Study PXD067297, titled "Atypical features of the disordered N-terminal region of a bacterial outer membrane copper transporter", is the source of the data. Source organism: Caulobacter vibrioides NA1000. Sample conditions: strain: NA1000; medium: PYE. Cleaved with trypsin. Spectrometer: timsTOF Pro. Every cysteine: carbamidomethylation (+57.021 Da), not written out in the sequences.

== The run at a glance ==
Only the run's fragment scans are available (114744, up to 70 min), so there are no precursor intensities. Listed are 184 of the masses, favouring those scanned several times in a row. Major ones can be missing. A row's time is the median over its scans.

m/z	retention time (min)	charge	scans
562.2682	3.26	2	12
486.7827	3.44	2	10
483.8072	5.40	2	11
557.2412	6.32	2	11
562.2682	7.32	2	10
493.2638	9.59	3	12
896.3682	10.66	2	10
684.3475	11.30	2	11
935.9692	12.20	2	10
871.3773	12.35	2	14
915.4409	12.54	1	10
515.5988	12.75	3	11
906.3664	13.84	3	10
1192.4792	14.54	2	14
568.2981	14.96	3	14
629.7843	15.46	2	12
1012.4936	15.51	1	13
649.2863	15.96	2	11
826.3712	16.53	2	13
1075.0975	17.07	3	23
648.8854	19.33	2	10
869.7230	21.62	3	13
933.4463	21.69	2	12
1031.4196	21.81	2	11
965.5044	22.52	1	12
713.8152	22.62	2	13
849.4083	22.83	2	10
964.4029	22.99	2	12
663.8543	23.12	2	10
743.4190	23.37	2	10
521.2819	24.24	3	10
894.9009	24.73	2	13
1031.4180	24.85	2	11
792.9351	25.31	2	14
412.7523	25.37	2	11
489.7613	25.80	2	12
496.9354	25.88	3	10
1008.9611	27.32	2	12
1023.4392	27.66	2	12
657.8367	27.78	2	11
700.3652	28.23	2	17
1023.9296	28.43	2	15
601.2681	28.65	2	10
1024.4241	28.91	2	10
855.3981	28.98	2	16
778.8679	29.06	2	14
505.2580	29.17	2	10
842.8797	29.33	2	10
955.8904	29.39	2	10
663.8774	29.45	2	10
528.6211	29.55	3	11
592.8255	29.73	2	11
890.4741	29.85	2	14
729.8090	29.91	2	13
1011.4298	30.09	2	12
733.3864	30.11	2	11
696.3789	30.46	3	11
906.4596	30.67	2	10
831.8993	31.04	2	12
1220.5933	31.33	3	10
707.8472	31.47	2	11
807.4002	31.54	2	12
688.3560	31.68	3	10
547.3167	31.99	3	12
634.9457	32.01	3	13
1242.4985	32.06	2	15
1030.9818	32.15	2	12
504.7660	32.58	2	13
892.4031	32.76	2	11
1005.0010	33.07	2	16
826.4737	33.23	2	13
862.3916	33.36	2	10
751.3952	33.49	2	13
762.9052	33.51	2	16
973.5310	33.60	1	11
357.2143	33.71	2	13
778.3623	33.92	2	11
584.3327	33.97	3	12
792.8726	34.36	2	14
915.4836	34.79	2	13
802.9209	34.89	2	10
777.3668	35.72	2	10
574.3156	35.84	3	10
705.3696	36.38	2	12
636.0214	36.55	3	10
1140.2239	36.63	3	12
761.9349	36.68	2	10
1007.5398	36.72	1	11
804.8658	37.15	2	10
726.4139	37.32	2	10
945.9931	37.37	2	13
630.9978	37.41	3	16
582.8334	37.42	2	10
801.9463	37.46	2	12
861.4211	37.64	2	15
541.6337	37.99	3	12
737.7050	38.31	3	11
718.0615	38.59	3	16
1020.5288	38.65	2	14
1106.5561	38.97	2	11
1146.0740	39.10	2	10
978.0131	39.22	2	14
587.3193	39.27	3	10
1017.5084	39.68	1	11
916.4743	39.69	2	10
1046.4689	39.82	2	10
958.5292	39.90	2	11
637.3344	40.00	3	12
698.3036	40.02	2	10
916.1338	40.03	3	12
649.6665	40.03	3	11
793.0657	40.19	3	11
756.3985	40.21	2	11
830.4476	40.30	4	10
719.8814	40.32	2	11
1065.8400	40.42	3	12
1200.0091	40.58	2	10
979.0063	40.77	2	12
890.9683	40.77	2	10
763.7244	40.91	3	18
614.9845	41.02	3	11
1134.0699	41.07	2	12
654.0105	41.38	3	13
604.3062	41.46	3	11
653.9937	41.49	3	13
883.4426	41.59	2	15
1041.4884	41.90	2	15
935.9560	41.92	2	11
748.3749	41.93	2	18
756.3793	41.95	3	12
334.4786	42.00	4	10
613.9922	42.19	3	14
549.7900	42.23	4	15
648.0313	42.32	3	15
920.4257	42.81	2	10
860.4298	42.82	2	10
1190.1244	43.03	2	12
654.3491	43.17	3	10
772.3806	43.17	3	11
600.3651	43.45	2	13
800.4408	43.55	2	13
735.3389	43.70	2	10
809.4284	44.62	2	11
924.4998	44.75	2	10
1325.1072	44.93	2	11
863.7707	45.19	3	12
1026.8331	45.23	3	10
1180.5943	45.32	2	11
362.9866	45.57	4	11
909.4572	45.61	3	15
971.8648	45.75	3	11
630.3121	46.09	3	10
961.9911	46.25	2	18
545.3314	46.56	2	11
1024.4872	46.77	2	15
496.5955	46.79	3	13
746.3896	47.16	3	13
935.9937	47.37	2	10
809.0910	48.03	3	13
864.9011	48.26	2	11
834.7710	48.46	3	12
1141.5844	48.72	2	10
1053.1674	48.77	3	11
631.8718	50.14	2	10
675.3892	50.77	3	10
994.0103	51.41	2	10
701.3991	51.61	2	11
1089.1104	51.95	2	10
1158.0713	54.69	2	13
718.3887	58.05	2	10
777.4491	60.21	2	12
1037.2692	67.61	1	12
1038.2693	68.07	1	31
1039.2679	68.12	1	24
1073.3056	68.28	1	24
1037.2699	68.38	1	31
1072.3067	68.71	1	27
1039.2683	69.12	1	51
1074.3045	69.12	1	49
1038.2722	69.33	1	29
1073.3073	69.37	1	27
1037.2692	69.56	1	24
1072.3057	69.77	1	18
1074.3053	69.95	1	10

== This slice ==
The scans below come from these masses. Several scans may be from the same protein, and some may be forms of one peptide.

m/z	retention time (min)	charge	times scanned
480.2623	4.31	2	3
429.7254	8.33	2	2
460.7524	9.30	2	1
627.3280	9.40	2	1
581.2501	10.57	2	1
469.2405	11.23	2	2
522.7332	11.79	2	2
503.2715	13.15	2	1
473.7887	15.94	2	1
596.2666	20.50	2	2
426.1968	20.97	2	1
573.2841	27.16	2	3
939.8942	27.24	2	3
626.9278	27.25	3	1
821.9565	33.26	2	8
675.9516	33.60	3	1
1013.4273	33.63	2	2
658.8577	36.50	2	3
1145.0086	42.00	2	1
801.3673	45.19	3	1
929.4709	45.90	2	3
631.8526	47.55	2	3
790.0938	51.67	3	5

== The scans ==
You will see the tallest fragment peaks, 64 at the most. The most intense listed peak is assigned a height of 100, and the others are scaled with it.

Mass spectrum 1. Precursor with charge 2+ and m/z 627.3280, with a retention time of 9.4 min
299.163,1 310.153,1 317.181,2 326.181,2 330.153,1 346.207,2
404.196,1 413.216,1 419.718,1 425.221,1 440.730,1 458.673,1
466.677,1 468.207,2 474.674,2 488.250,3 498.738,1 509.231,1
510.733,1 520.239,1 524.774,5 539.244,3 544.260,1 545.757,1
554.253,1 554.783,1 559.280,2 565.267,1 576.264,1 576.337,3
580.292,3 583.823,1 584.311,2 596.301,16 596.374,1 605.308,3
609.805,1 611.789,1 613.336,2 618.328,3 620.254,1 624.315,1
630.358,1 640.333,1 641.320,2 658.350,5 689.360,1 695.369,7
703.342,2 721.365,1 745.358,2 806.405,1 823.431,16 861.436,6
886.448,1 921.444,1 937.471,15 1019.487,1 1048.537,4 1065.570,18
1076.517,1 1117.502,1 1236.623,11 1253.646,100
First choice: STKNGAVSYQAK, probability 99%
Source protein: Aminoacyl-histidine dipeptidase (CCNA_03127, A0A0H3CE08)
Peak labels:
299.163,1[?] 310.153,1[?] 317.181,2[b3] 326.181,2[?] 330.153,1[?] 346.207,2[y3]
404.196,1[?] 413.216,1[b4-H2O] 419.718,1[?] 425.221,1[?] 440.730,1[?] 458.673,1[?]
466.677,1[?] 468.207,2[?] 474.674,2[?] 488.250,3[b5] 498.738,1[?] 509.231,1[?]
510.733,1[?] 520.239,1[?] 524.774,5[y10-NH3++] 539.244,3[?] 544.260,1[?] 545.757,1[b11-NH3++]
554.253,1[?] 554.783,1[?] 559.280,2[b6] 565.267,1[?] 576.264,1[?] 576.337,3[?]
580.292,3[?] 583.823,1[?] 584.311,2[?] 596.301,16[y5] 596.374,1[?] 605.308,3[?]
609.805,1[?] 611.789,1[?] 613.336,2[?] 618.328,3[parent-H2O++] 620.254,1[?] 624.315,1[?]
630.358,1[a7] 640.333,1[b7-H2O] 641.320,2[b7-NH3] 658.350,5[b7] 689.360,1[?] 695.369,7[y6]
703.342,2[?] 721.365,1[?] 745.358,2[?] 806.405,1[y8-NH3] 823.431,16[y8] 861.436,6[?]
886.448,1[?] 921.444,1[?] 937.471,15[y9] 1019.487,1[b10-NH3] 1048.537,4[y10-NH3] 1065.570,18[y10]
1076.517,1[?] 1117.502,1[?] 1236.623,11[?] 1253.646,100[parent]

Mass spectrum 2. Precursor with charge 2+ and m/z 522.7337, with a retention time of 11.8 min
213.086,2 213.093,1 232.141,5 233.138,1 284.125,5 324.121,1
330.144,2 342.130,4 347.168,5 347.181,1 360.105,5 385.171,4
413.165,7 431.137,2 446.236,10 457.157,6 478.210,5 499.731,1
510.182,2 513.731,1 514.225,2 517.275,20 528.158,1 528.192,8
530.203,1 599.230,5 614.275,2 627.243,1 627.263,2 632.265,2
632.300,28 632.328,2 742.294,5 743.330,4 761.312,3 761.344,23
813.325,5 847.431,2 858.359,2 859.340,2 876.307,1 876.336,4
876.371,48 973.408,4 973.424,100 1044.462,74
First choice: APDEDAVDGR, probability 99%
Source protein: Uncharacterized protein (CCNA_01520, A0A0H3C9L7)
Peak labels:
213.086,2[internal PD] 213.093,1[?] 232.141,5[y2] 233.138,1[?] 284.125,5[b3] 324.121,1[internal PDE-H2O]
330.144,2[y3-NH3] 342.130,4[internal PDE] 347.168,5[y3] 347.181,1[?] 360.105,5[internal DED] 385.171,4[a4]
413.165,7[b4] 431.137,2[?] 446.236,10[y4] 457.157,6[internal PDED] 478.210,5[y9-H2O++] 499.731,1[?]
510.182,2[b5-H2O] 513.731,1[parent-H2O++] 514.225,2[parent-NH3++] 517.275,20[y5] 528.158,1[?] 528.192,8[b5]
530.203,1[?] 599.230,5[b6] 614.275,2[?] 627.243,1[?] 627.263,2[internal PDEDAV] 632.265,2[?]
632.300,28[y6] 632.328,2[?] 742.294,5[?] 743.330,4[y7-H2O] 761.312,3[?] 761.344,23[y7]
813.325,5[b8] 847.431,2[?] 858.359,2[y8-H2O] 859.340,2[y8-NH3] 876.307,1[?] 876.336,4[?]
876.371,48[y8] 973.408,4[?] 973.424,100[y9] 1044.462,74[parent]

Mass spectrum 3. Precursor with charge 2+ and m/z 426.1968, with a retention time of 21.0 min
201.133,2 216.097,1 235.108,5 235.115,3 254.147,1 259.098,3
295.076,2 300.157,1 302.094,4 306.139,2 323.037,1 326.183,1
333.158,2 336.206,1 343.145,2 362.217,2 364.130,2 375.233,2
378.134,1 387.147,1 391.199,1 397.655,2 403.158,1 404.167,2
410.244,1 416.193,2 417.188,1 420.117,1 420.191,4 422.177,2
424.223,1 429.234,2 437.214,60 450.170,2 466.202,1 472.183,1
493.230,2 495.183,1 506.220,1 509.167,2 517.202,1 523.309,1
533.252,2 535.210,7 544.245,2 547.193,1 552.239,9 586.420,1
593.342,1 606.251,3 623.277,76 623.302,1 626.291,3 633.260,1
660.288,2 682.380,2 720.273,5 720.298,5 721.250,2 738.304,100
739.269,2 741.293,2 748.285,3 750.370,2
First choice: LDADFDR, probability 98%
Source protein: Aminoacyl-histidine dipeptidase (CCNA_03127, A0A0H3CE08)
Peak labels:
201.133,2[?] 216.097,1[?] 235.108,5[?] 235.115,3[?] 254.147,1[?] 259.098,3[?]
295.076,2[?] 300.157,1[b3] 302.094,4[?] 306.139,2[?] 323.037,1[?] 326.183,1[?]
333.158,2[?] 336.206,1[?] 343.145,2[?] 362.217,2[?] 364.130,2[?] 375.233,2[?]
378.134,1[?] 387.147,1[?] 391.199,1[?] 397.655,2[?] 403.158,1[?] 404.167,2[?]
410.244,1[?] 416.193,2[?] 417.188,1[parent-H2O++] 420.117,1[?] 420.191,4[y3-NH3] 422.177,2[?]
424.223,1[?] 429.234,2[?] 437.214,60[y3] 450.170,2[?] 466.202,1[?] 472.183,1[?]
493.230,2[?] 495.183,1[?] 506.220,1[?] 509.167,2[?] 517.202,1[?] 523.309,1[?]
533.252,2[?] 535.210,7[y4-NH3] 544.245,2[b5-H2O] 547.193,1[?] 552.239,9[y4] 586.420,1[?]
593.342,1[?] 606.251,3[y5-NH3] 623.277,76[y5] 623.302,1[?] 626.291,3[?] 633.260,1[?]
660.288,2[?] 682.380,2[?] 720.273,5[?] 720.298,5[y6-H2O] 721.250,2[?] 738.304,100[y6]
739.269,2[?] 741.293,2[?] 748.285,3[?] 750.370,2[?]

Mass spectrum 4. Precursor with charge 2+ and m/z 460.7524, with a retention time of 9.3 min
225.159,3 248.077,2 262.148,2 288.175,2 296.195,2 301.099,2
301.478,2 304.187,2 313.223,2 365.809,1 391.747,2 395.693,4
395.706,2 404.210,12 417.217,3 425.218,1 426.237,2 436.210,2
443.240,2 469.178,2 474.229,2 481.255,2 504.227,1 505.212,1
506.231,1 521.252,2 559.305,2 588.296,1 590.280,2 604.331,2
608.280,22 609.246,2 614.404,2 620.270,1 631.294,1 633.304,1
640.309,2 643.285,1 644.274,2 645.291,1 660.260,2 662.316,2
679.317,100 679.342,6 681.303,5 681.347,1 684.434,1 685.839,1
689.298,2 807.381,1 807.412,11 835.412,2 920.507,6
First choice: LKASCSVR, probability 99%
Source protein: Uncharacterized protein (CCNA_01520, A0A0H3C9L7)
Peak labels:
225.159,3[b2-NH3] 248.077,2[?] 262.148,2[?] 288.175,2[?] 296.195,2[b3-NH3] 301.099,2[?]
301.478,2[?] 304.187,2[?] 313.223,2[b3] 365.809,1[?] 391.747,2[?] 395.693,4[y7-NH3++]
395.706,2[?] 404.210,12[y7++] 417.217,3[?] 425.218,1[?] 426.237,2[?] 436.210,2[?]
443.240,2[?] 469.178,2[?] 474.229,2[?] 481.255,2[?] 504.227,1[y4-NH3] 505.212,1[?]
506.231,1[?] 521.252,2[y4] 559.305,2[?] 588.296,1[?] 590.280,2[?] 604.331,2[?]
608.280,22[y5] 609.246,2[?] 614.404,2[?] 620.270,1[?] 631.294,1[?] 633.304,1[?]
640.309,2[?] 643.285,1[?] 644.274,2[?] 645.291,1[?] 660.260,2[?] 662.316,2[?]
679.317,100[y6] 679.342,6[?] 681.303,5[?] 681.347,1[?] 684.434,1[?] 685.839,1[?]
689.298,2[?] 807.381,1[?] 807.412,11[y7] 835.412,2[?] 920.507,6[?]

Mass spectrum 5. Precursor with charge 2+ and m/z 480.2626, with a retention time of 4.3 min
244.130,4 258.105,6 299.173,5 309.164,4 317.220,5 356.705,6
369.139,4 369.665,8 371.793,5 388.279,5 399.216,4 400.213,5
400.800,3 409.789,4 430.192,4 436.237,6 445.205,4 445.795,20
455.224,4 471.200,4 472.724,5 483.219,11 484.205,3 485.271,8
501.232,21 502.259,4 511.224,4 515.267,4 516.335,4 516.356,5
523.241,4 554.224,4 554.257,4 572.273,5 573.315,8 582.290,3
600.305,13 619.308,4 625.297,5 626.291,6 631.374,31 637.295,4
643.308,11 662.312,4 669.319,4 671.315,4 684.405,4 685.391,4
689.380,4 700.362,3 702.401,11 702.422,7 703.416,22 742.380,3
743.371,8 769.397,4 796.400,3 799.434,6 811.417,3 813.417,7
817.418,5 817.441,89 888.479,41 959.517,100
First choice: AADADKAVAK, probability 99%
Source protein: Aminoacyl-histidine dipeptidase (CCNA_03127, A0A0H3CE08)
Peak labels:
244.130,4[?] 258.105,6[b3] 299.173,5[?] 309.164,4[?] 317.220,5[y3] 356.705,6[?]
369.139,4[?] 369.665,8[?] 371.793,5[?] 388.279,5[?] 399.216,4[?] 400.213,5[y8-H2O++]
400.800,3[?] 409.789,4[?] 430.192,4[internal DADK] 436.237,6[y9-NH3++] 445.205,4[?] 445.795,20[?]
455.224,4[?] 471.200,4[?] 472.724,5[?] 483.219,11[?] 484.205,3[?] 485.271,8[?]
501.232,21[?] 502.259,4[?] 511.224,4[?] 515.267,4[?] 516.335,4[?] 516.356,5[y5]
523.241,4[?] 554.224,4[?] 554.257,4[b6-H2O] 572.273,5[b6] 573.315,8[?] 582.290,3[?]
600.305,13[?] 619.308,4[?] 625.297,5[b7-H2O] 626.291,6[b7-NH3] 631.374,31[y6] 637.295,4[?]
643.308,11[b7] 662.312,4[?] 669.319,4[?] 671.315,4[?] 684.405,4[y7-H2O] 685.391,4[y7-NH3]
689.380,4[?] 700.362,3[?] 702.401,11[?] 702.422,7[y7] 703.416,22[?] 742.380,3[b8]
743.371,8[?] 769.397,4[?] 796.400,3[b9-NH3] 799.434,6[y8-H2O] 811.417,3[?] 813.417,7[b9]
817.418,5[?] 817.441,89[y8] 888.479,41[y9] 959.517,100[parent]

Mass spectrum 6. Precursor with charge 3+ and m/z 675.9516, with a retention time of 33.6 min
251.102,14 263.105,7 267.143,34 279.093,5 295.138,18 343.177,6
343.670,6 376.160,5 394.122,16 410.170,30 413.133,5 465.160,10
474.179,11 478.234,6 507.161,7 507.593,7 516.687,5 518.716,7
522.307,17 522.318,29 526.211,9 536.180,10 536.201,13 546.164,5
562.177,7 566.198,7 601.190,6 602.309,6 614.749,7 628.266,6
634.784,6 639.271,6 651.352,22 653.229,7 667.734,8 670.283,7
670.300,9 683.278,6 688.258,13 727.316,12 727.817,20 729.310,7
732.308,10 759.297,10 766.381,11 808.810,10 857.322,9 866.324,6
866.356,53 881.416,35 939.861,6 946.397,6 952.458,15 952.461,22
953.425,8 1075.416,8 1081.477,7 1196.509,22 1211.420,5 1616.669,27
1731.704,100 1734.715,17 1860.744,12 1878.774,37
First choice: FFDYDAADEADDEPLHR, probability 99%
Source protein: Uncharacterized protein (CCNA_01520, A0A0H3C9L7)
Peak labels:
251.102,14[?] 263.105,7[?] 267.143,34[?] 279.093,5[?] 295.138,18[b2] 343.177,6[?]
343.670,6[?] 376.160,5[?] 394.122,16[internal DYD] 410.170,30[b3] 413.133,5[?] 465.160,10[internal DYDA]
474.179,11[?] 478.234,6[?] 507.161,7[?] 507.593,7[?] 516.687,5[?] 518.716,7[?]
522.307,17[?] 522.318,29[y4] 526.211,9[?] 536.180,10[?] 536.201,13[?] 546.164,5[?]
562.177,7[?] 566.198,7[?] 601.190,6[?] 602.309,6[?] 614.749,7[?] 628.266,6[?]
634.784,6[?] 639.271,6[?] 651.352,22[y5] 653.229,7[?] 667.734,8[?] 670.283,7[parent-NH3+++]
670.300,9[?] 683.278,6[?] 688.258,13[b5] 727.316,12[y13++] 727.817,20[y13++ 13C] 729.310,7[?]
732.308,10[?] 759.297,10[b6] 766.381,11[y6] 808.810,10[?] 857.322,9[?] 866.324,6[?]
866.356,53[y15++] 881.416,35[y7] 939.861,6[?] 946.397,6[?] 952.458,15[y8] 952.461,22[?]
953.425,8[?] 1075.416,8[?] 1081.477,7[y9] 1196.509,22[y10] 1211.420,5[?] 1616.669,27[y14]
1731.704,100[y15] 1734.715,17[?] 1860.744,12[y16-H2O] 1878.774,37[y16]

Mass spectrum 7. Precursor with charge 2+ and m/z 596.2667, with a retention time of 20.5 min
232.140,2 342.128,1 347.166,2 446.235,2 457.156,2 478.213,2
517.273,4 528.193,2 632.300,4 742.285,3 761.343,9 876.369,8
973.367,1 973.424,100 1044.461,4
Compared with scan 2, this peptide measures about 147.07 Da heavier. The peaks in common include scan 2's y2, y3, y4, y5, y6, y7, y8 and y9.
First choice: FAPDEDAVDGR, probability 99%
Source protein: Uncharacterized protein (CCNA_01520, A0A0H3C9L7)
Peak labels:
232.140,2[y2] 342.128,1[internal PDE] 347.166,2[y3] 446.235,2[y4] 457.156,2[internal PDED] 478.213,2[y9-H2O++]
517.273,4[y5] 528.193,2[internal PDEDA] 632.300,4[y6] 742.285,3[?] 761.343,9[y7] 876.369,8[y8]
973.367,1[?] 973.424,100[y9] 1044.461,4[y10]

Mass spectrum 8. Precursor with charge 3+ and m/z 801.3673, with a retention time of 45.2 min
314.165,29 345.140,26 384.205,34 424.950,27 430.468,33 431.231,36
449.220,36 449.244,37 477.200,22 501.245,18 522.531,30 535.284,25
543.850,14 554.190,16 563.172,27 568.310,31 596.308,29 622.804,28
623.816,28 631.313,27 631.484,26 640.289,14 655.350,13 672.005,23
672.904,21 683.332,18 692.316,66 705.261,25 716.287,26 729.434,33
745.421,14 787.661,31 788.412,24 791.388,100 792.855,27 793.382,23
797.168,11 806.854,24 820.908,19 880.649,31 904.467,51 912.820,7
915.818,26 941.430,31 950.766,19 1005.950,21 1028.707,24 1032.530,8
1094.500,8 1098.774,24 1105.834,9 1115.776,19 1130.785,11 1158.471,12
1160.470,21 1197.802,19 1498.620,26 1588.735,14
First choice: ITSFFSMDGGDPDQIVDQGTGSK, probability 90%
Source protein: Aminoacyl-histidine dipeptidase (CCNA_03127, A0A0H3CE08)
Peak labels:
314.165,29[?] 345.140,26[?] 384.205,34[?] 424.950,27[?] 430.468,33[?] 431.231,36[b4-H2O]
449.220,36[?] 449.244,37[b4] 477.200,22[?] 501.245,18[?] 522.531,30[?] 535.284,25[?]
543.850,14[?] 554.190,16[?] 563.172,27[?] 568.310,31[a5] 596.308,29[b5] 622.804,28[y12++]
623.816,28[?] 631.313,27[?] 631.484,26[?] 640.289,14[?] 655.350,13[?] 672.005,23[?]
672.904,21[?] 683.332,18[b6] 692.316,66[y7] 705.261,25[?] 716.287,26[?] 729.434,33[?]
745.421,14[?] 787.661,31[?] 788.412,24[?] 791.388,100[y8] 792.855,27[?] 793.382,23[?]
797.168,11[?] 806.854,24[?] 820.908,19[?] 880.649,31[?] 904.467,51[y9] 912.820,7[?]
915.818,26[?] 941.430,31[?] 950.766,19[?] 1005.950,21[?] 1028.707,24[?] 1032.530,8[y10]
1094.500,8[y21++] 1098.774,24[?] 1105.834,9[?] 1115.776,19[?] 1130.785,11[?] 1158.471,12[b11]
1160.470,21[?] 1197.802,19[?] 1498.620,26[b14] 1588.735,14[y16]

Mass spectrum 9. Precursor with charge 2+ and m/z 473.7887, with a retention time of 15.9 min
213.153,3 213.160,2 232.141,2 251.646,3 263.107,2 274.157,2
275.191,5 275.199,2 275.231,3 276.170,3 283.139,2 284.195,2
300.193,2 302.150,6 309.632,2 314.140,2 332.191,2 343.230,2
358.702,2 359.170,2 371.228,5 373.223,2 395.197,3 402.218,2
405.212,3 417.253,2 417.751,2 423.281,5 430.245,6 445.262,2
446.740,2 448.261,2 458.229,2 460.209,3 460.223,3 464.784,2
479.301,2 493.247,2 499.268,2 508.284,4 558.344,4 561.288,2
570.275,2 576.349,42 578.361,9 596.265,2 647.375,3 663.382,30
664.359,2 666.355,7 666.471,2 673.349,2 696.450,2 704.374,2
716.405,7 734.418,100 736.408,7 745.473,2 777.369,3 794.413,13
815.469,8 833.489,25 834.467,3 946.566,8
First choice: IVASPGFKK, probability 99%
Source protein: Aminoacyl-histidine dipeptidase (CCNA_03127, A0A0H3CE08)
Peak labels:
213.153,3[?] 213.160,2[b2] 232.141,2[?] 251.646,3[?] 263.107,2[?] 274.157,2[?]
275.191,5[?] 275.199,2[?] 275.231,3[?] 276.170,3[internal FK] 283.139,2[?] 284.195,2[b3]
300.193,2[?] 302.150,6[internal PGF] 309.632,2[?] 314.140,2[?] 332.191,2[y6++] 343.230,2[?]
358.702,2[y7-H2O++] 359.170,2[?] 371.228,5[b4] 373.223,2[?] 395.197,3[?] 402.218,2[?]
405.212,3[?] 417.253,2[y8++] 417.751,2[?] 423.281,5[?] 430.245,6[internal PGFK] 445.262,2[?]
446.740,2[?] 448.261,2[?] 458.229,2[?] 460.209,3[?] 460.223,3[?] 464.784,2[parent-H2O++]
479.301,2[y4] 493.247,2[?] 499.268,2[?] 508.284,4[?] 558.344,4[?] 561.288,2[?]
570.275,2[?] 576.349,42[y5] 578.361,9[?] 596.265,2[?] 647.375,3[?] 663.382,30[y6]
664.359,2[?] 666.355,7[?] 666.471,2[?] 673.349,2[?] 696.450,2[?] 704.374,2[?]
716.405,7[y7-H2O] 734.418,100[y7] 736.408,7[?] 745.473,2[?] 777.369,3[?] 794.413,13[?]
815.469,8[y8-H2O] 833.489,25[y8] 834.467,3[?] 946.566,8[parent]
Probably co-isolated: GPQGTLYGR/2 at m/z 474.75, with y2 232.14, b3 283.14, y4 508.28, y6 666.36, y7 794.41

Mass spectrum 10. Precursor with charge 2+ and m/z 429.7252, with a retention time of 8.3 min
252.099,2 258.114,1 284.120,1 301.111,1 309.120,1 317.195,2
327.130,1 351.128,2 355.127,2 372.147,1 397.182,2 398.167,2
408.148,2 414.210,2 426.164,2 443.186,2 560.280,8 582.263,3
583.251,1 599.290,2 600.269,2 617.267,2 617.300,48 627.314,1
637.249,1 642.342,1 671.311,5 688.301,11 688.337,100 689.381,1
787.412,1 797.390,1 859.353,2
First choice: AVAGENAAR, probability 99%
Source protein: Aminoacyl-histidine dipeptidase (CCNA_03127, A0A0H3CE08)
Peak labels:
252.099,2[?] 258.114,1[?] 284.120,1[?] 301.111,1[?] 309.120,1[?] 317.195,2[y3]
327.130,1[?] 351.128,2[?] 355.127,2[?] 372.147,1[?] 397.182,2[?] 398.167,2[?]
408.148,2[?] 414.210,2[y4-NH3] 426.164,2[?] 443.186,2[?] 560.280,8[y5] 582.263,3[?]
583.251,1[?] 599.290,2[y6-H2O] 600.269,2[y6-NH3] 617.267,2[?] 617.300,48[y6] 627.314,1[?]
637.249,1[?] 642.342,1[?] 671.311,5[y7-NH3] 688.301,11[?] 688.337,100[y7] 689.381,1[?]
787.412,1[y8] 797.390,1[?] 859.353,2[?]

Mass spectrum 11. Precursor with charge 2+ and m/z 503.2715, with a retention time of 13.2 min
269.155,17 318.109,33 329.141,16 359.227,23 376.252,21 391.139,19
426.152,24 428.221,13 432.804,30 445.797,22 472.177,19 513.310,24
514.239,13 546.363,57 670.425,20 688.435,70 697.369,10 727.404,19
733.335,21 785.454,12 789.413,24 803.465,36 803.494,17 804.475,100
First choice: AMDAAGIKTK, probability 90%
Source protein: Aminoacyl-histidine dipeptidase (CCNA_03127, A0A0H3CE08)
Peak labels:
269.155,17[?] 318.109,33[b3] 329.141,16[?] 359.227,23[y3-NH3] 376.252,21[y3] 391.139,19[?]
426.152,24[?] 428.221,13[?] 432.804,30[?] 445.797,22[?] 472.177,19[?] 513.310,24[?]
514.239,13[?] 546.363,57[y5] 670.425,20[y7-H2O] 688.435,70[y7] 697.369,10[?] 727.404,19[?]
733.335,21[?] 785.454,12[y8-H2O] 789.413,24[?] 803.465,36[y8] 803.494,17[?] 804.475,100[?]

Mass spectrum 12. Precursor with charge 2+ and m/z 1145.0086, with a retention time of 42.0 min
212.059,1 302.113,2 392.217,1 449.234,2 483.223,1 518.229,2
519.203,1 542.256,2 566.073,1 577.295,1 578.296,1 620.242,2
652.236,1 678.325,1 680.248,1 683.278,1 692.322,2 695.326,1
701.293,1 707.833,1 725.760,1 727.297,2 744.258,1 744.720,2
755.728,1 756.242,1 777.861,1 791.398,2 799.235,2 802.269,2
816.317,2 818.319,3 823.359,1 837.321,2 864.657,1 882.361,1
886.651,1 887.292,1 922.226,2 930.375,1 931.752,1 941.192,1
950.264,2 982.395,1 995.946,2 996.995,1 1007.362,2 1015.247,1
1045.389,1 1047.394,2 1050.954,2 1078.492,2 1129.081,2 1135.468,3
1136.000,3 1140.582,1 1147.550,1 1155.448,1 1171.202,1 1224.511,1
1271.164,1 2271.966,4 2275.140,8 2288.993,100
Relative to scan 8, this peptide measures about 113.08 Da lighter. Recurring here: that scan's y7 and y8. Shifted by that mass: scan 8's b5 to 483.22 (b4 here), b11 to 1045.39 (b10 here).
First choice: TSFFSMDGGDPDQIVDQGTGSK, probability 90%
Source protein: Aminoacyl-histidine dipeptidase (CCNA_03127, A0A0H3CE08)
Peak labels:
212.059,1[?] 302.113,2[?] 392.217,1[y4] 449.234,2[y5] 483.223,1[b4] 518.229,2[?]
519.203,1[?] 542.256,2[?] 566.073,1[?] 577.295,1[y6] 578.296,1[?] 620.242,2[?]
652.236,1[?] 678.325,1[?] 680.248,1[?] 683.278,1[b6-H2O] 692.322,2[y7] 695.326,1[?]
701.293,1[b6] 707.833,1[?] 725.760,1[?] 727.297,2[?] 744.258,1[?] 744.720,2[?]
755.728,1[?] 756.242,1[?] 777.861,1[?] 791.398,2[y8] 799.235,2[?] 802.269,2[?]
816.317,2[b7] 818.319,3[?] 823.359,1[?] 837.321,2[?] 864.657,1[?] 882.361,1[?]
886.651,1[?] 887.292,1[?] 922.226,2[?] 930.375,1[b9] 931.752,1[?] 941.192,1[?]
950.264,2[?] 982.395,1[?] 995.946,2[?] 996.995,1[?] 1007.362,2[?] 1015.247,1[?]
1045.389,1[b10] 1047.394,2[?] 1050.954,2[y20++] 1078.492,2[?] 1129.081,2[?] 1135.468,3[?]
1136.000,3[parent-H2O++] 1140.582,1[?] 1147.550,1[y11] 1155.448,1[?] 1171.202,1[?] 1224.511,1[?]
1271.164,1[?] 2271.966,4[?] 2275.140,8[?] 2288.993,100[parent]

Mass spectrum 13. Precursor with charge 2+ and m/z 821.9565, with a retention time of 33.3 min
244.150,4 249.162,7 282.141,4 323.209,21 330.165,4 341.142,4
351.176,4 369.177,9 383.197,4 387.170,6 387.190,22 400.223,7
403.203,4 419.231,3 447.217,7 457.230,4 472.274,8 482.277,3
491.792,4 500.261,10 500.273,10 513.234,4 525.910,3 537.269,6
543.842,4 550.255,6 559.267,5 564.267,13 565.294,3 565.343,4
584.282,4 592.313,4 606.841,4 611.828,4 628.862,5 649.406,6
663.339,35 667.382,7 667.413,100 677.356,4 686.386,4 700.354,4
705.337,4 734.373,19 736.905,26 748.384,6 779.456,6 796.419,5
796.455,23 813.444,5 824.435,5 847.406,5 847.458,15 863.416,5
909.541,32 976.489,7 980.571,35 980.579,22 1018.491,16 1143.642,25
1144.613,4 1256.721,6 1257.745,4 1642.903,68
First choice: AVTDLYAIEPPKTPK, probability 99%
Source protein: Aminoacyl-histidine dipeptidase (CCNA_03127, A0A0H3CE08)
Peak labels:
244.150,4[?] 249.162,7[?] 282.141,4[?] 323.209,21[internal PPK] 330.165,4[internal TDL] 341.142,4[?]
351.176,4[?] 369.177,9[b4-H2O] 383.197,4[?] 387.170,6[?] 387.190,22[b4] 400.223,7[?]
403.203,4[?] 419.231,3[?] 447.217,7[?] 457.230,4[?] 472.274,8[a5] 482.277,3[y9-NH3++]
491.792,4[?] 500.261,10[?] 500.273,10[b5] 513.234,4[?] 525.910,3[?] 537.269,6[?]
543.842,4[?] 550.255,6[?] 559.267,5[?] 564.267,13[?] 565.294,3[?] 565.343,4[?]
584.282,4[?] 592.313,4[?] 606.841,4[?] 611.828,4[?] 628.862,5[y11++] 649.406,6[y6-H2O]
663.339,35[b6] 667.382,7[?] 667.413,100[y6] 677.356,4[?] 686.386,4[y12++] 700.354,4[?]
705.337,4[?] 734.373,19[b7] 736.905,26[y13++] 748.384,6[?] 779.456,6[?] 796.419,5[?]
796.455,23[y7] 813.444,5[parent-NH3++] 824.435,5[?] 847.406,5[?] 847.458,15[b8] 863.416,5[?]
909.541,32[y8] 976.489,7[b9] 980.571,35[?] 980.579,22[y9] 1018.491,16[?] 1143.642,25[y10]
1144.613,4[?] 1256.721,6[y11] 1257.745,4[?] 1642.903,68[parent]

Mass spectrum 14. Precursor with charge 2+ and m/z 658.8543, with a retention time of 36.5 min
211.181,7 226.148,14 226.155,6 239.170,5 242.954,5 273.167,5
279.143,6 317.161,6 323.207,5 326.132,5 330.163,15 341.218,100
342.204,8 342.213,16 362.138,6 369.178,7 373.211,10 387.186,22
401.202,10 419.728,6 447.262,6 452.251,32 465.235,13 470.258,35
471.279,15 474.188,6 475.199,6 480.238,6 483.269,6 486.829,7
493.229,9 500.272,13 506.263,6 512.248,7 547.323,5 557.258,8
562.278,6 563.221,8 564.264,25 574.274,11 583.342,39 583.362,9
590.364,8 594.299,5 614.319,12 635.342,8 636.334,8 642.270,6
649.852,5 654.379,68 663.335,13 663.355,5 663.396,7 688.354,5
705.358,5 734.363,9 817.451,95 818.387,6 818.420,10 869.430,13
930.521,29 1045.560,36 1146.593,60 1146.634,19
Compared with scan 13, this peptide measures about 326.20 Da lighter. The peaks in common include scan 13's b4, b5, b6 and b7. Shifted by that mass: scan 13's y7 to 470.26 (y4 here), y8 to 583.34 (y5 here), y9 to 654.38 (y6 here), y10 to 817.45 (y7 here), y11 to 930.52 (y8 here).
First choice: AVTDLYAIEPPK, probability 99%
Source protein: Aminoacyl-histidine dipeptidase (CCNA_03127, A0A0H3CE08)
Peak labels:
211.181,7[?] 226.148,14[?] 226.155,6[y2-H2O] 239.170,5[?] 242.954,5[?] 273.167,5[?]
279.143,6[?] 317.161,6[?] 323.207,5[y3-H2O] 326.132,5[?] 330.163,15[internal TDL] 341.218,100[y3]
342.204,8[?] 342.213,16[?] 362.138,6[?] 369.178,7[b4-H2O] 373.211,10[?] 387.186,22[b4]
401.202,10[?] 419.728,6[?] 447.262,6[?] 452.251,32[y4-H2O] 465.235,13[?] 470.258,35[y4]
471.279,15[?] 474.188,6[?] 475.199,6[?] 480.238,6[?] 483.269,6[?] 486.829,7[?]
493.229,9[internal TDLY] 500.272,13[b5] 506.263,6[?] 512.248,7[?] 547.323,5[?] 557.258,8[?]
562.278,6[?] 563.221,8[?] 564.264,25[?] 574.274,11[?] 583.342,39[y5] 583.362,9[?]
590.364,8[?] 594.299,5[?] 614.319,12[?] 635.342,8[?] 636.334,8[?] 642.270,6[?]
649.852,5[parent-H2O++] 654.379,68[y6] 663.335,13[b6] 663.355,5[?] 663.396,7[?] 688.354,5[?]
705.358,5[?] 734.363,9[b7] 817.451,95[y7] 818.387,6[?] 818.420,10[?] 869.430,13[?]
930.521,29[y8] 1045.560,36[y9] 1146.593,60[y10] 1146.634,19[?]

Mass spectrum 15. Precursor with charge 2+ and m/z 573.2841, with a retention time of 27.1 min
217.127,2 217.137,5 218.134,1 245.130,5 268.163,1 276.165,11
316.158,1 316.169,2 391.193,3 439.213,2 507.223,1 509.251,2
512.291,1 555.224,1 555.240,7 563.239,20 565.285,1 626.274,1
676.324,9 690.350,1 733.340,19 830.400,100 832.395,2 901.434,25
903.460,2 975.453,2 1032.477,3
First choice: LMAPGIGDDTR, probability 99%
Source protein: Aminoacyl-histidine dipeptidase (CCNA_03127, A0A0H3CE08)
Peak labels:
217.127,2[?] 217.137,5[a2] 218.134,1[?] 245.130,5[b2] 268.163,1[internal PGI] 276.165,11[y2]
316.158,1[?] 316.169,2[b3] 391.193,3[y3] 439.213,2[?] 507.223,1[?] 509.251,2[?]
512.291,1[?] 555.224,1[?] 555.240,7[internal PGIGDD] 563.239,20[y5] 565.285,1[?] 626.274,1[?]
676.324,9[y6] 690.350,1[?] 733.340,19[y7] 830.400,100[y8] 832.395,2[?] 901.434,25[y9]
903.460,2[?] 975.453,2[?] 1032.477,3[y10]

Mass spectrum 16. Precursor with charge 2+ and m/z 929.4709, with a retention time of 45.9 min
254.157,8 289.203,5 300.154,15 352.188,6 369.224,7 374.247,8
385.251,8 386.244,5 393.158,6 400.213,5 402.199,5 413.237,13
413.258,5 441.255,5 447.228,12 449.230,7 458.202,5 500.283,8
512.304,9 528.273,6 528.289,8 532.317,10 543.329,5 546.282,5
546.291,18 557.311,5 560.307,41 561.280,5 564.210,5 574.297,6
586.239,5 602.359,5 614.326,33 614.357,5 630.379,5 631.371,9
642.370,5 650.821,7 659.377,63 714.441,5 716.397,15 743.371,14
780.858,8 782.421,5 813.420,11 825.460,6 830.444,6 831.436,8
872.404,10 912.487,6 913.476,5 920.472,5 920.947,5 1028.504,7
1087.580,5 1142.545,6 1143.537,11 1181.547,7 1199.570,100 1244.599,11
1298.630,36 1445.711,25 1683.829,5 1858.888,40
First choice: ADILFVGNVGEEGPGDLR, probability 99%
Source protein: Aminoacyl-histidine dipeptidase (CCNA_03127, A0A0H3CE08)
Peak labels:
254.157,8[?] 289.203,5[?] 300.154,15[b3] 352.188,6[?] 369.224,7[?] 374.247,8[internal ILF]
385.251,8[?] 386.244,5[?] 393.158,6[?] 400.213,5[?] 402.199,5[?] 413.237,13[b4]
413.258,5[?] 441.255,5[?] 447.228,12[?] 449.230,7[?] 458.202,5[?] 500.283,8[?]
512.304,9[?] 528.273,6[?] 528.289,8[?] 532.317,10[a5] 543.329,5[?] 546.282,5[?]
546.291,18[?] 557.311,5[y5] 560.307,41[b5] 561.280,5[?] 564.210,5[?] 574.297,6[?]
586.239,5[?] 602.359,5[?] 614.326,33[y6] 614.357,5[?] 630.379,5[?] 631.371,9[?]
642.370,5[?] 650.821,7[?] 659.377,63[b6] 714.441,5[?] 716.397,15[b7] 743.371,14[y7]
780.858,8[?] 782.421,5[?] 813.420,11[b8-NH3] 825.460,6[?] 830.444,6[b8] 831.436,8[?]
872.404,10[y8] 912.487,6[b9-NH3] 913.476,5[?] 920.472,5[parent-H2O++] 920.947,5[parent-NH3++] 1028.504,7[y10]
1087.580,5[?] 1142.545,6[y11] 1143.537,11[?] 1181.547,7[y12-H2O] 1199.570,100[y12] 1244.599,11[b12]
1298.630,36[y13] 1445.711,25[y14] 1683.829,5[b17] 1858.888,40[?]

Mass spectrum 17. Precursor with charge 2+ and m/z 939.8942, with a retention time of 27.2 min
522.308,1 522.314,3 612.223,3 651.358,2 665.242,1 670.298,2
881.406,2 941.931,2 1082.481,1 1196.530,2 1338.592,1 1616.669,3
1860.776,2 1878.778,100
Relative to scan 6, this peptide measures about 147.06 Da lighter. Recurring here: scan 6's y4, y5, y7, y10 and y14. Shifted by that mass: scan 6's b6 to 612.22 (b5 here).
First choice: FDYDAADEADDEPLHR, probability 90%
Source protein: Uncharacterized protein (CCNA_01520, A0A0H3C9L7)
Peak labels:
522.308,1[?] 522.314,3[y4] 612.223,3[b5] 651.358,2[y5] 665.242,1[?] 670.298,2[?]
881.406,2[y7] 941.931,2[?] 1082.481,1[?] 1196.530,2[y10] 1338.592,1[y12] 1616.669,3[y14]
1860.776,2[?] 1878.778,100[parent]

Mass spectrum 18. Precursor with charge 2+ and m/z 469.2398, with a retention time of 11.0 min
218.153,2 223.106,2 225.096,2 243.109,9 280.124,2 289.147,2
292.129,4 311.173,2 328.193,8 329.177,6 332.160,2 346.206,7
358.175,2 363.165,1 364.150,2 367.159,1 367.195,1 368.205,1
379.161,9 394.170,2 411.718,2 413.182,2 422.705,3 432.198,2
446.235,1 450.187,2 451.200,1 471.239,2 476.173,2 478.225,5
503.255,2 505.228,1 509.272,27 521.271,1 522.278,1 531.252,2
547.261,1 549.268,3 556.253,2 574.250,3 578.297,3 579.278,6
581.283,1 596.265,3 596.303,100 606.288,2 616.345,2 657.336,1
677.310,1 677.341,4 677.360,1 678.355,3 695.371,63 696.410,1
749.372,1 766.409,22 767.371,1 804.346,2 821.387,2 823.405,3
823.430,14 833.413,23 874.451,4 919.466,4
Compared with scan 1, this peptide measures about 316.18 Da lighter. Shared peaks include scan 1's y3, y5, y6 and y8. Shifted by that mass: scan 1's b6 to 243.11 (b3 here).
First choice: NGAVSYQAK, probability 99%
Source protein: Aminoacyl-histidine dipeptidase (CCNA_03127, A0A0H3CE08)
Peak labels:
218.153,2[y2] 223.106,2[?] 225.096,2[b3-H2O] 243.109,9[b3] 280.124,2[?] 289.147,2[?]
292.129,4[internal YQ] 311.173,2[?] 328.193,8[?] 329.177,6[?] 332.160,2[?] 346.206,7[y3]
358.175,2[?] 363.165,1[internal YQA] 364.150,2[?] 367.159,1[?] 367.195,1[?] 368.205,1[?]
379.161,9[internal SYQ] 394.170,2[?] 411.718,2[?] 413.182,2[?] 422.705,3[?] 432.198,2[?]
446.235,1[?] 450.187,2[?] 451.200,1[?] 471.239,2[?] 476.173,2[?] 478.225,5[?]
503.255,2[?] 505.228,1[?] 509.272,27[y4] 521.271,1[?] 522.278,1[?] 531.252,2[?]
547.261,1[?] 549.268,3[?] 556.253,2[?] 574.250,3[?] 578.297,3[y5-H2O] 579.278,6[y5-NH3]
581.283,1[?] 596.265,3[?] 596.303,100[y5] 606.288,2[?] 616.345,2[?] 657.336,1[?]
677.310,1[?] 677.341,4[?] 677.360,1[y6-H2O] 678.355,3[?] 695.371,63[y6] 696.410,1[?]
749.372,1[?] 766.409,22[y7] 767.371,1[?] 804.346,2[?] 821.387,2[?] 823.405,3[?]
823.430,14[y8] 833.413,23[?] 874.451,4[?] 919.466,4[?]

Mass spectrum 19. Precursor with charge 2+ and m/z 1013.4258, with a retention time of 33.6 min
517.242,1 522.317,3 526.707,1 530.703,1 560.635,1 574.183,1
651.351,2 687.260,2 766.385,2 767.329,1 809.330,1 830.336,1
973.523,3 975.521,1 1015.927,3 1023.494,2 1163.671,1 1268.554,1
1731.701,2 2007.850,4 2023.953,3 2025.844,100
The same neutral mass as scan 6, at another charge and at about the same time. Recurring here: that scan's y4, y5, y6 and y15.
First choice: FFDYDAADEADDEPLHR, probability 90%
Source protein: Uncharacterized protein (CCNA_01520, A0A0H3C9L7)
Peak labels:
517.242,1[?] 522.317,3[y4] 526.707,1[?] 530.703,1[?] 560.635,1[?] 574.183,1[?]
651.351,2[y5] 687.260,2[?] 766.385,2[y6] 767.329,1[?] 809.330,1[?] 830.336,1[b7]
973.523,3[?] 975.521,1[?] 1015.927,3[?] 1023.494,2[?] 1163.671,1[?] 1268.554,1[?]
1731.701,2[y15] 2007.850,4[?] 2023.953,3[?] 2025.844,100[parent]

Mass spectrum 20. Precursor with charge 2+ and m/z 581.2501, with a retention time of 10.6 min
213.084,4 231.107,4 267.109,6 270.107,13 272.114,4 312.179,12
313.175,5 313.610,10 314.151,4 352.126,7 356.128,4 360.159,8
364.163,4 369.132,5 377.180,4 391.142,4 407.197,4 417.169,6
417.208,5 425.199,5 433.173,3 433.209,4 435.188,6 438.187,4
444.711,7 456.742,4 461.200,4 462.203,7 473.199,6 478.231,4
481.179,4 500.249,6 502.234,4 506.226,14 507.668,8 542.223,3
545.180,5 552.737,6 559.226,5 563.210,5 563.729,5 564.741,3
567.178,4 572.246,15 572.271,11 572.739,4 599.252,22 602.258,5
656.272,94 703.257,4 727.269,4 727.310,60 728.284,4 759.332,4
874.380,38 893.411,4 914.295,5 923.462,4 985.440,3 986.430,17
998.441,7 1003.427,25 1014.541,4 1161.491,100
First choice: GTEFAGGDDHR, probability 99%
Source protein: Uncharacterized protein (CCNA_01520, A0A0H3C9L7)
Peak labels:
213.084,4[?] 231.107,4[?] 267.109,6[?] 270.107,13[b3-H2O] 272.114,4[?] 312.179,12[y2]
313.175,5[?] 313.610,10[?] 314.151,4[?] 352.126,7[?] 356.128,4[?] 360.159,8[?]
364.163,4[y7++] 369.132,5[?] 377.180,4[?] 391.142,4[?] 407.197,4[?] 417.169,6[b4-H2O]
417.208,5[?] 425.199,5[?] 433.173,3[?] 433.209,4[?] 435.188,6[b4] 438.187,4[?]
444.711,7[?] 456.742,4[?] 461.200,4[?] 462.203,7[?] 473.199,6[?] 478.231,4[a5]
481.179,4[?] 500.249,6[?] 502.234,4[?] 506.226,14[b5] 507.668,8[?] 542.223,3[y4]
545.180,5[?] 552.737,6[y10++] 559.226,5[?] 563.210,5[?] 563.729,5[?] 564.741,3[?]
567.178,4[?] 572.246,15[parent-H2O++] 572.271,11[?] 572.739,4[parent-NH3++] 599.252,22[y5] 602.258,5[b7-H2O]
656.272,94[y6] 703.257,4[?] 727.269,4[?] 727.310,60[y7] 728.284,4[?] 759.332,4[?]
874.380,38[y8] 893.411,4[?] 914.295,5[?] 923.462,4[?] 985.440,3[?] 986.430,17[?]
998.441,7[?] 1003.427,25[y9] 1014.541,4[?] 1161.491,100[parent]

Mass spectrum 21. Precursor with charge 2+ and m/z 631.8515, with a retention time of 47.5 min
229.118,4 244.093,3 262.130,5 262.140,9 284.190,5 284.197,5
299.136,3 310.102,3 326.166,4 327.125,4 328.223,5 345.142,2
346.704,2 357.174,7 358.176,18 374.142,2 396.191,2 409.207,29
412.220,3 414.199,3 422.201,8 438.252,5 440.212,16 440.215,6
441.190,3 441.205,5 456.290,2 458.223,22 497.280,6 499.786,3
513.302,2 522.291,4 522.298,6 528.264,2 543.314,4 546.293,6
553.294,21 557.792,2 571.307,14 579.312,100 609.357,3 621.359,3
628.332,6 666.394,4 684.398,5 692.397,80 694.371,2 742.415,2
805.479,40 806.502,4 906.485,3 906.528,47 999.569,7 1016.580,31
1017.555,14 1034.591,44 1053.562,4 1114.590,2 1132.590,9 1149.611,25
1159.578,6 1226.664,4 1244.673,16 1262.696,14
First choice: LDQTLIGIFDK, probability 99%
Source protein: Aminoacyl-histidine dipeptidase (CCNA_03127, A0A0H3CE08)
Peak labels:
229.118,4[b2] 244.093,3[internal DQ] 262.130,5[?] 262.140,9[y2] 284.190,5[?] 284.197,5[internal LIG]
299.136,3[?] 310.102,3[?] 326.166,4[?] 327.125,4[?] 328.223,5[internal TLI] 345.142,2[internal DQT]
346.704,2[y6++] 357.174,7[b3] 358.176,18[?] 374.142,2[?] 396.191,2[?] 409.207,29[y3]
412.220,3[?] 414.199,3[?] 422.201,8[?] 438.252,5[?] 440.212,16[?] 440.215,6[b4-H2O]
441.190,3[?] 441.205,5[?] 456.290,2[?] 458.223,22[b4] 497.280,6[?] 499.786,3[?]
513.302,2[?] 522.291,4[y4] 522.298,6[?] 528.264,2[?] 543.314,4[a5] 546.293,6[?]
553.294,21[b5-H2O] 557.792,2[?] 571.307,14[b5] 579.312,100[y5] 609.357,3[?] 621.359,3[?]
628.332,6[?] 666.394,4[?] 684.398,5[?] 692.397,80[y6] 694.371,2[?] 742.415,2[?]
805.479,40[y7] 806.502,4[?] 906.485,3[?] 906.528,47[y8] 999.569,7[?] 1016.580,31[y9-H2O]
1017.555,14[y9-NH3] 1034.591,44[y9] 1053.562,4[?] 1114.590,2[?] 1132.590,9[y10-NH3] 1149.611,25[y10]
1159.578,6[?] 1226.664,4[?] 1244.673,16[?] 1262.696,14[parent]

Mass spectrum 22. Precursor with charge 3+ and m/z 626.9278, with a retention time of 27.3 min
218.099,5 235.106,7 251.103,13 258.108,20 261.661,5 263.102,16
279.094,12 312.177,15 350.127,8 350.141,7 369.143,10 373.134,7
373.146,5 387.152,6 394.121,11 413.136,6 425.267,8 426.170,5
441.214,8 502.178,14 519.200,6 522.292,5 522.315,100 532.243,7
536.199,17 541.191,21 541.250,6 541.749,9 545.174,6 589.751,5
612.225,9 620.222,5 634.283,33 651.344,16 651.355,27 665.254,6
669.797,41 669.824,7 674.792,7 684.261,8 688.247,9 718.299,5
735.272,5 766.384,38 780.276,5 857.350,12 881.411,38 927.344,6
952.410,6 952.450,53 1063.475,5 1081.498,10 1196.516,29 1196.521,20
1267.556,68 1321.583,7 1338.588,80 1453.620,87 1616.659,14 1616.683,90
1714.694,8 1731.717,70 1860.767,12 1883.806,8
Same neutral mass as scan 17, at another charge and at about the same time. Shared peaks include that scan's b5, y4, y5, y7, y10, y12 and y14.
First choice: FDYDAADEADDEPLHR, probability 99%
Source protein: Uncharacterized protein (CCNA_01520, A0A0H3C9L7)
Peak labels:
218.099,5[?] 235.106,7[a2] 251.103,13[?] 258.108,20[internal DAA] 261.661,5[y4++] 263.102,16[b2]
279.094,12[?] 312.177,15[y2] 350.127,8[?] 350.141,7[?] 369.143,10[?] 373.134,7[internal DAAD]
373.146,5[?] 387.152,6[internal AADE] 394.121,11[internal DYD] 413.136,6[?] 425.267,8[y3] 426.170,5[b3]
441.214,8[y7++] 502.178,14[?] 519.200,6[?] 522.292,5[?] 522.315,100[y4] 532.243,7[y9-H2O++]
536.199,17[?] 541.191,21[b4] 541.250,6[y9++] 541.749,9[?] 545.174,6[?] 589.751,5[y10-H2O++]
612.225,9[b5] 620.222,5[?] 634.283,33[y11++] 651.344,16[?] 651.355,27[y5] 665.254,6[b6-H2O]
669.797,41[y12++] 669.824,7[?] 674.792,7[?] 684.261,8[?] 688.247,9[?] 718.299,5[y13-H2O++]
735.272,5[?] 766.384,38[y6] 780.276,5[b7-H2O] 857.350,12[y15-H2O++] 881.411,38[y7] 927.344,6[b8]
952.410,6[?] 952.450,53[y8] 1063.475,5[y9-H2O] 1081.498,10[y9] 1196.516,29[y10] 1196.521,20[?]
1267.556,68[y11] 1321.583,7[y12-NH3] 1338.588,80[y12] 1453.620,87[y13] 1616.659,14[?] 1616.683,90[y14]
1714.694,8[y15-NH3] 1731.717,70[y15] 1860.767,12[?] 1883.806,8[?]

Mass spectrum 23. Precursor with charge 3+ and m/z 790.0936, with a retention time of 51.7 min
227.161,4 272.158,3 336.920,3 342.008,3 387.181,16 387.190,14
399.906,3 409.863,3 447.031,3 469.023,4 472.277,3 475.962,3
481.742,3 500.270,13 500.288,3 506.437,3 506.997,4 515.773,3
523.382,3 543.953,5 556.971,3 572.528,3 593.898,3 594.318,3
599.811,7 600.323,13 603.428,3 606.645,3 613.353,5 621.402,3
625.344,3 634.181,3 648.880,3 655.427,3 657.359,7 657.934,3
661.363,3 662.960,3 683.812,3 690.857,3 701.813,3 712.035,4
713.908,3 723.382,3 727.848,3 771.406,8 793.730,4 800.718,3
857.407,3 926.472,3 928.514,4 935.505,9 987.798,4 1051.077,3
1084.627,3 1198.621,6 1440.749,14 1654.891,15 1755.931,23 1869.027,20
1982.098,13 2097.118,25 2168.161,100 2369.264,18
First choice: TVADIITLTEIPAPPFKEEQR, probability 99%
Source protein: Aminoacyl-histidine dipeptidase (CCNA_03127, A0A0H3CE08)
Peak labels:
227.161,4[?] 272.158,3[b3] 336.920,3[?] 342.008,3[?] 387.181,16[?] 387.190,14[b4]
399.906,3[?] 409.863,3[?] 447.031,3[?] 469.023,4[?] 472.277,3[a5] 475.962,3[?]
481.742,3[?] 500.270,13[b5] 500.288,3[?] 506.437,3[?] 506.997,4[?] 515.773,3[y8++]
523.382,3[?] 543.953,5[?] 556.971,3[?] 572.528,3[?] 593.898,3[?] 594.318,3[?]
599.811,7[y10++] 600.323,13[?] 603.428,3[?] 606.645,3[?] 613.353,5[b6] 621.402,3[?]
625.344,3[?] 634.181,3[?] 648.880,3[?] 655.427,3[?] 657.359,7[?] 657.934,3[?]
661.363,3[?] 662.960,3[?] 683.812,3[?] 690.857,3[?] 701.813,3[?] 712.035,4[?]
713.908,3[?] 723.382,3[?] 727.848,3[?] 771.406,8[y13++] 793.730,4[?] 800.718,3[?]
857.407,3[?] 926.472,3[?] 928.514,4[?] 935.505,9[?] 987.798,4[?] 1051.077,3[?]
1084.627,3[?] 1198.621,6[y10] 1440.749,14[y12] 1654.891,15[y14] 1755.931,23[y15] 1869.027,20[y16]
1982.098,13[y17] 2097.118,25[y18] 2168.161,100[y19] 2369.264,18[?]

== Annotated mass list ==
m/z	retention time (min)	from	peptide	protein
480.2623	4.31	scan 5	AADADKAVAK	Aminoacyl-histidine dipeptidase (A0A0H3CE08)
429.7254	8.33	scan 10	AVAGENAAR	Aminoacyl-histidine dipeptidase (A0A0H3CE08)
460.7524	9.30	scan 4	LKASCSVR	Uncharacterized protein (A0A0H3C9L7)
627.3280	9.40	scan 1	STKNGAVSYQAK	Aminoacyl-histidine dipeptidase (A0A0H3CE08)
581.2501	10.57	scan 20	GTEFAGGDDHR	Uncharacterized protein (A0A0H3C9L7)
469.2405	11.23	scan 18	NGAVSYQAK	Aminoacyl-histidine dipeptidase (A0A0H3CE08)
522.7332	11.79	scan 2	APDEDAVDGR	Uncharacterized protein (A0A0H3C9L7)
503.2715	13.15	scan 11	AMDAAGIKTK	Aminoacyl-histidine dipeptidase (A0A0H3CE08)
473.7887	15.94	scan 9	IVASPGFKK	Aminoacyl-histidine dipeptidase (A0A0H3CE08)
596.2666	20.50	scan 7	FAPDEDAVDGR	Uncharacterized protein (A0A0H3C9L7)
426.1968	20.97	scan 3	LDADFDR	Aminoacyl-histidine dipeptidase (A0A0H3CE08)
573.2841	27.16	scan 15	LMAPGIGDDTR	Aminoacyl-histidine dipeptidase (A0A0H3CE08)
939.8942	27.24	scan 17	FDYDAADEADDEPLHR	Uncharacterized protein (A0A0H3C9L7)
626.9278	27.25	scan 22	FDYDAADEADDEPLHR	Uncharacterized protein (A0A0H3C9L7)
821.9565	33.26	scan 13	AVTDLYAIEPPKTPK	Aminoacyl-histidine dipeptidase (A0A0H3CE08)
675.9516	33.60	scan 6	FFDYDAADEADDEPLHR	Uncharacterized protein (A0A0H3C9L7)
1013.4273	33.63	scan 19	FFDYDAADEADDEPLHR	Uncharacterized protein (A0A0H3C9L7)
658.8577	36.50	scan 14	AVTDLYAIEPPK	Aminoacyl-histidine dipeptidase (A0A0H3CE08)
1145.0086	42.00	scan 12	TSFFSMDGGDPDQIVDQGTGSK	Aminoacyl-histidine dipeptidase (A0A0H3CE08)
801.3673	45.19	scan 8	ITSFFSMDGGDPDQIVDQGTGSK	Aminoacyl-histidine dipeptidase (A0A0H3CE08)
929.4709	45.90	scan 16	ADILFVGNVGEEGPGDLR	Aminoacyl-histidine dipeptidase (A0A0H3CE08)
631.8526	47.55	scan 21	LDQTLIGIFDK	Aminoacyl-histidine dipeptidase (A0A0H3CE08)
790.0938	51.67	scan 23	TVADIITLTEIPAPPFKEEQR	Aminoacyl-histidine dipeptidase (A0A0H3CE08)

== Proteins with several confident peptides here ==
- Scans 1, 3, 5, 8, 9, 10, 11, 12, 13, 14, 15, 16, 18, 21 and 23: 15 peptides of Aminoacyl-histidine dipeptidase (CCNA_03127, A0A0H3CE08). These scans cover residues 26-44, 49-76, 141-151, 162-189, 204-226, 255-269 and 307-338 of its 432 residues.
- Scans 2, 4, 6, 7, 17, 19, 20 and 22: 6 peptides of Uncharacterized protein (CCNA_01520, A0A0H3C9L7). These scans cover residues 15-25, 47-54, 56-66 and 75-91 of its 124 residues.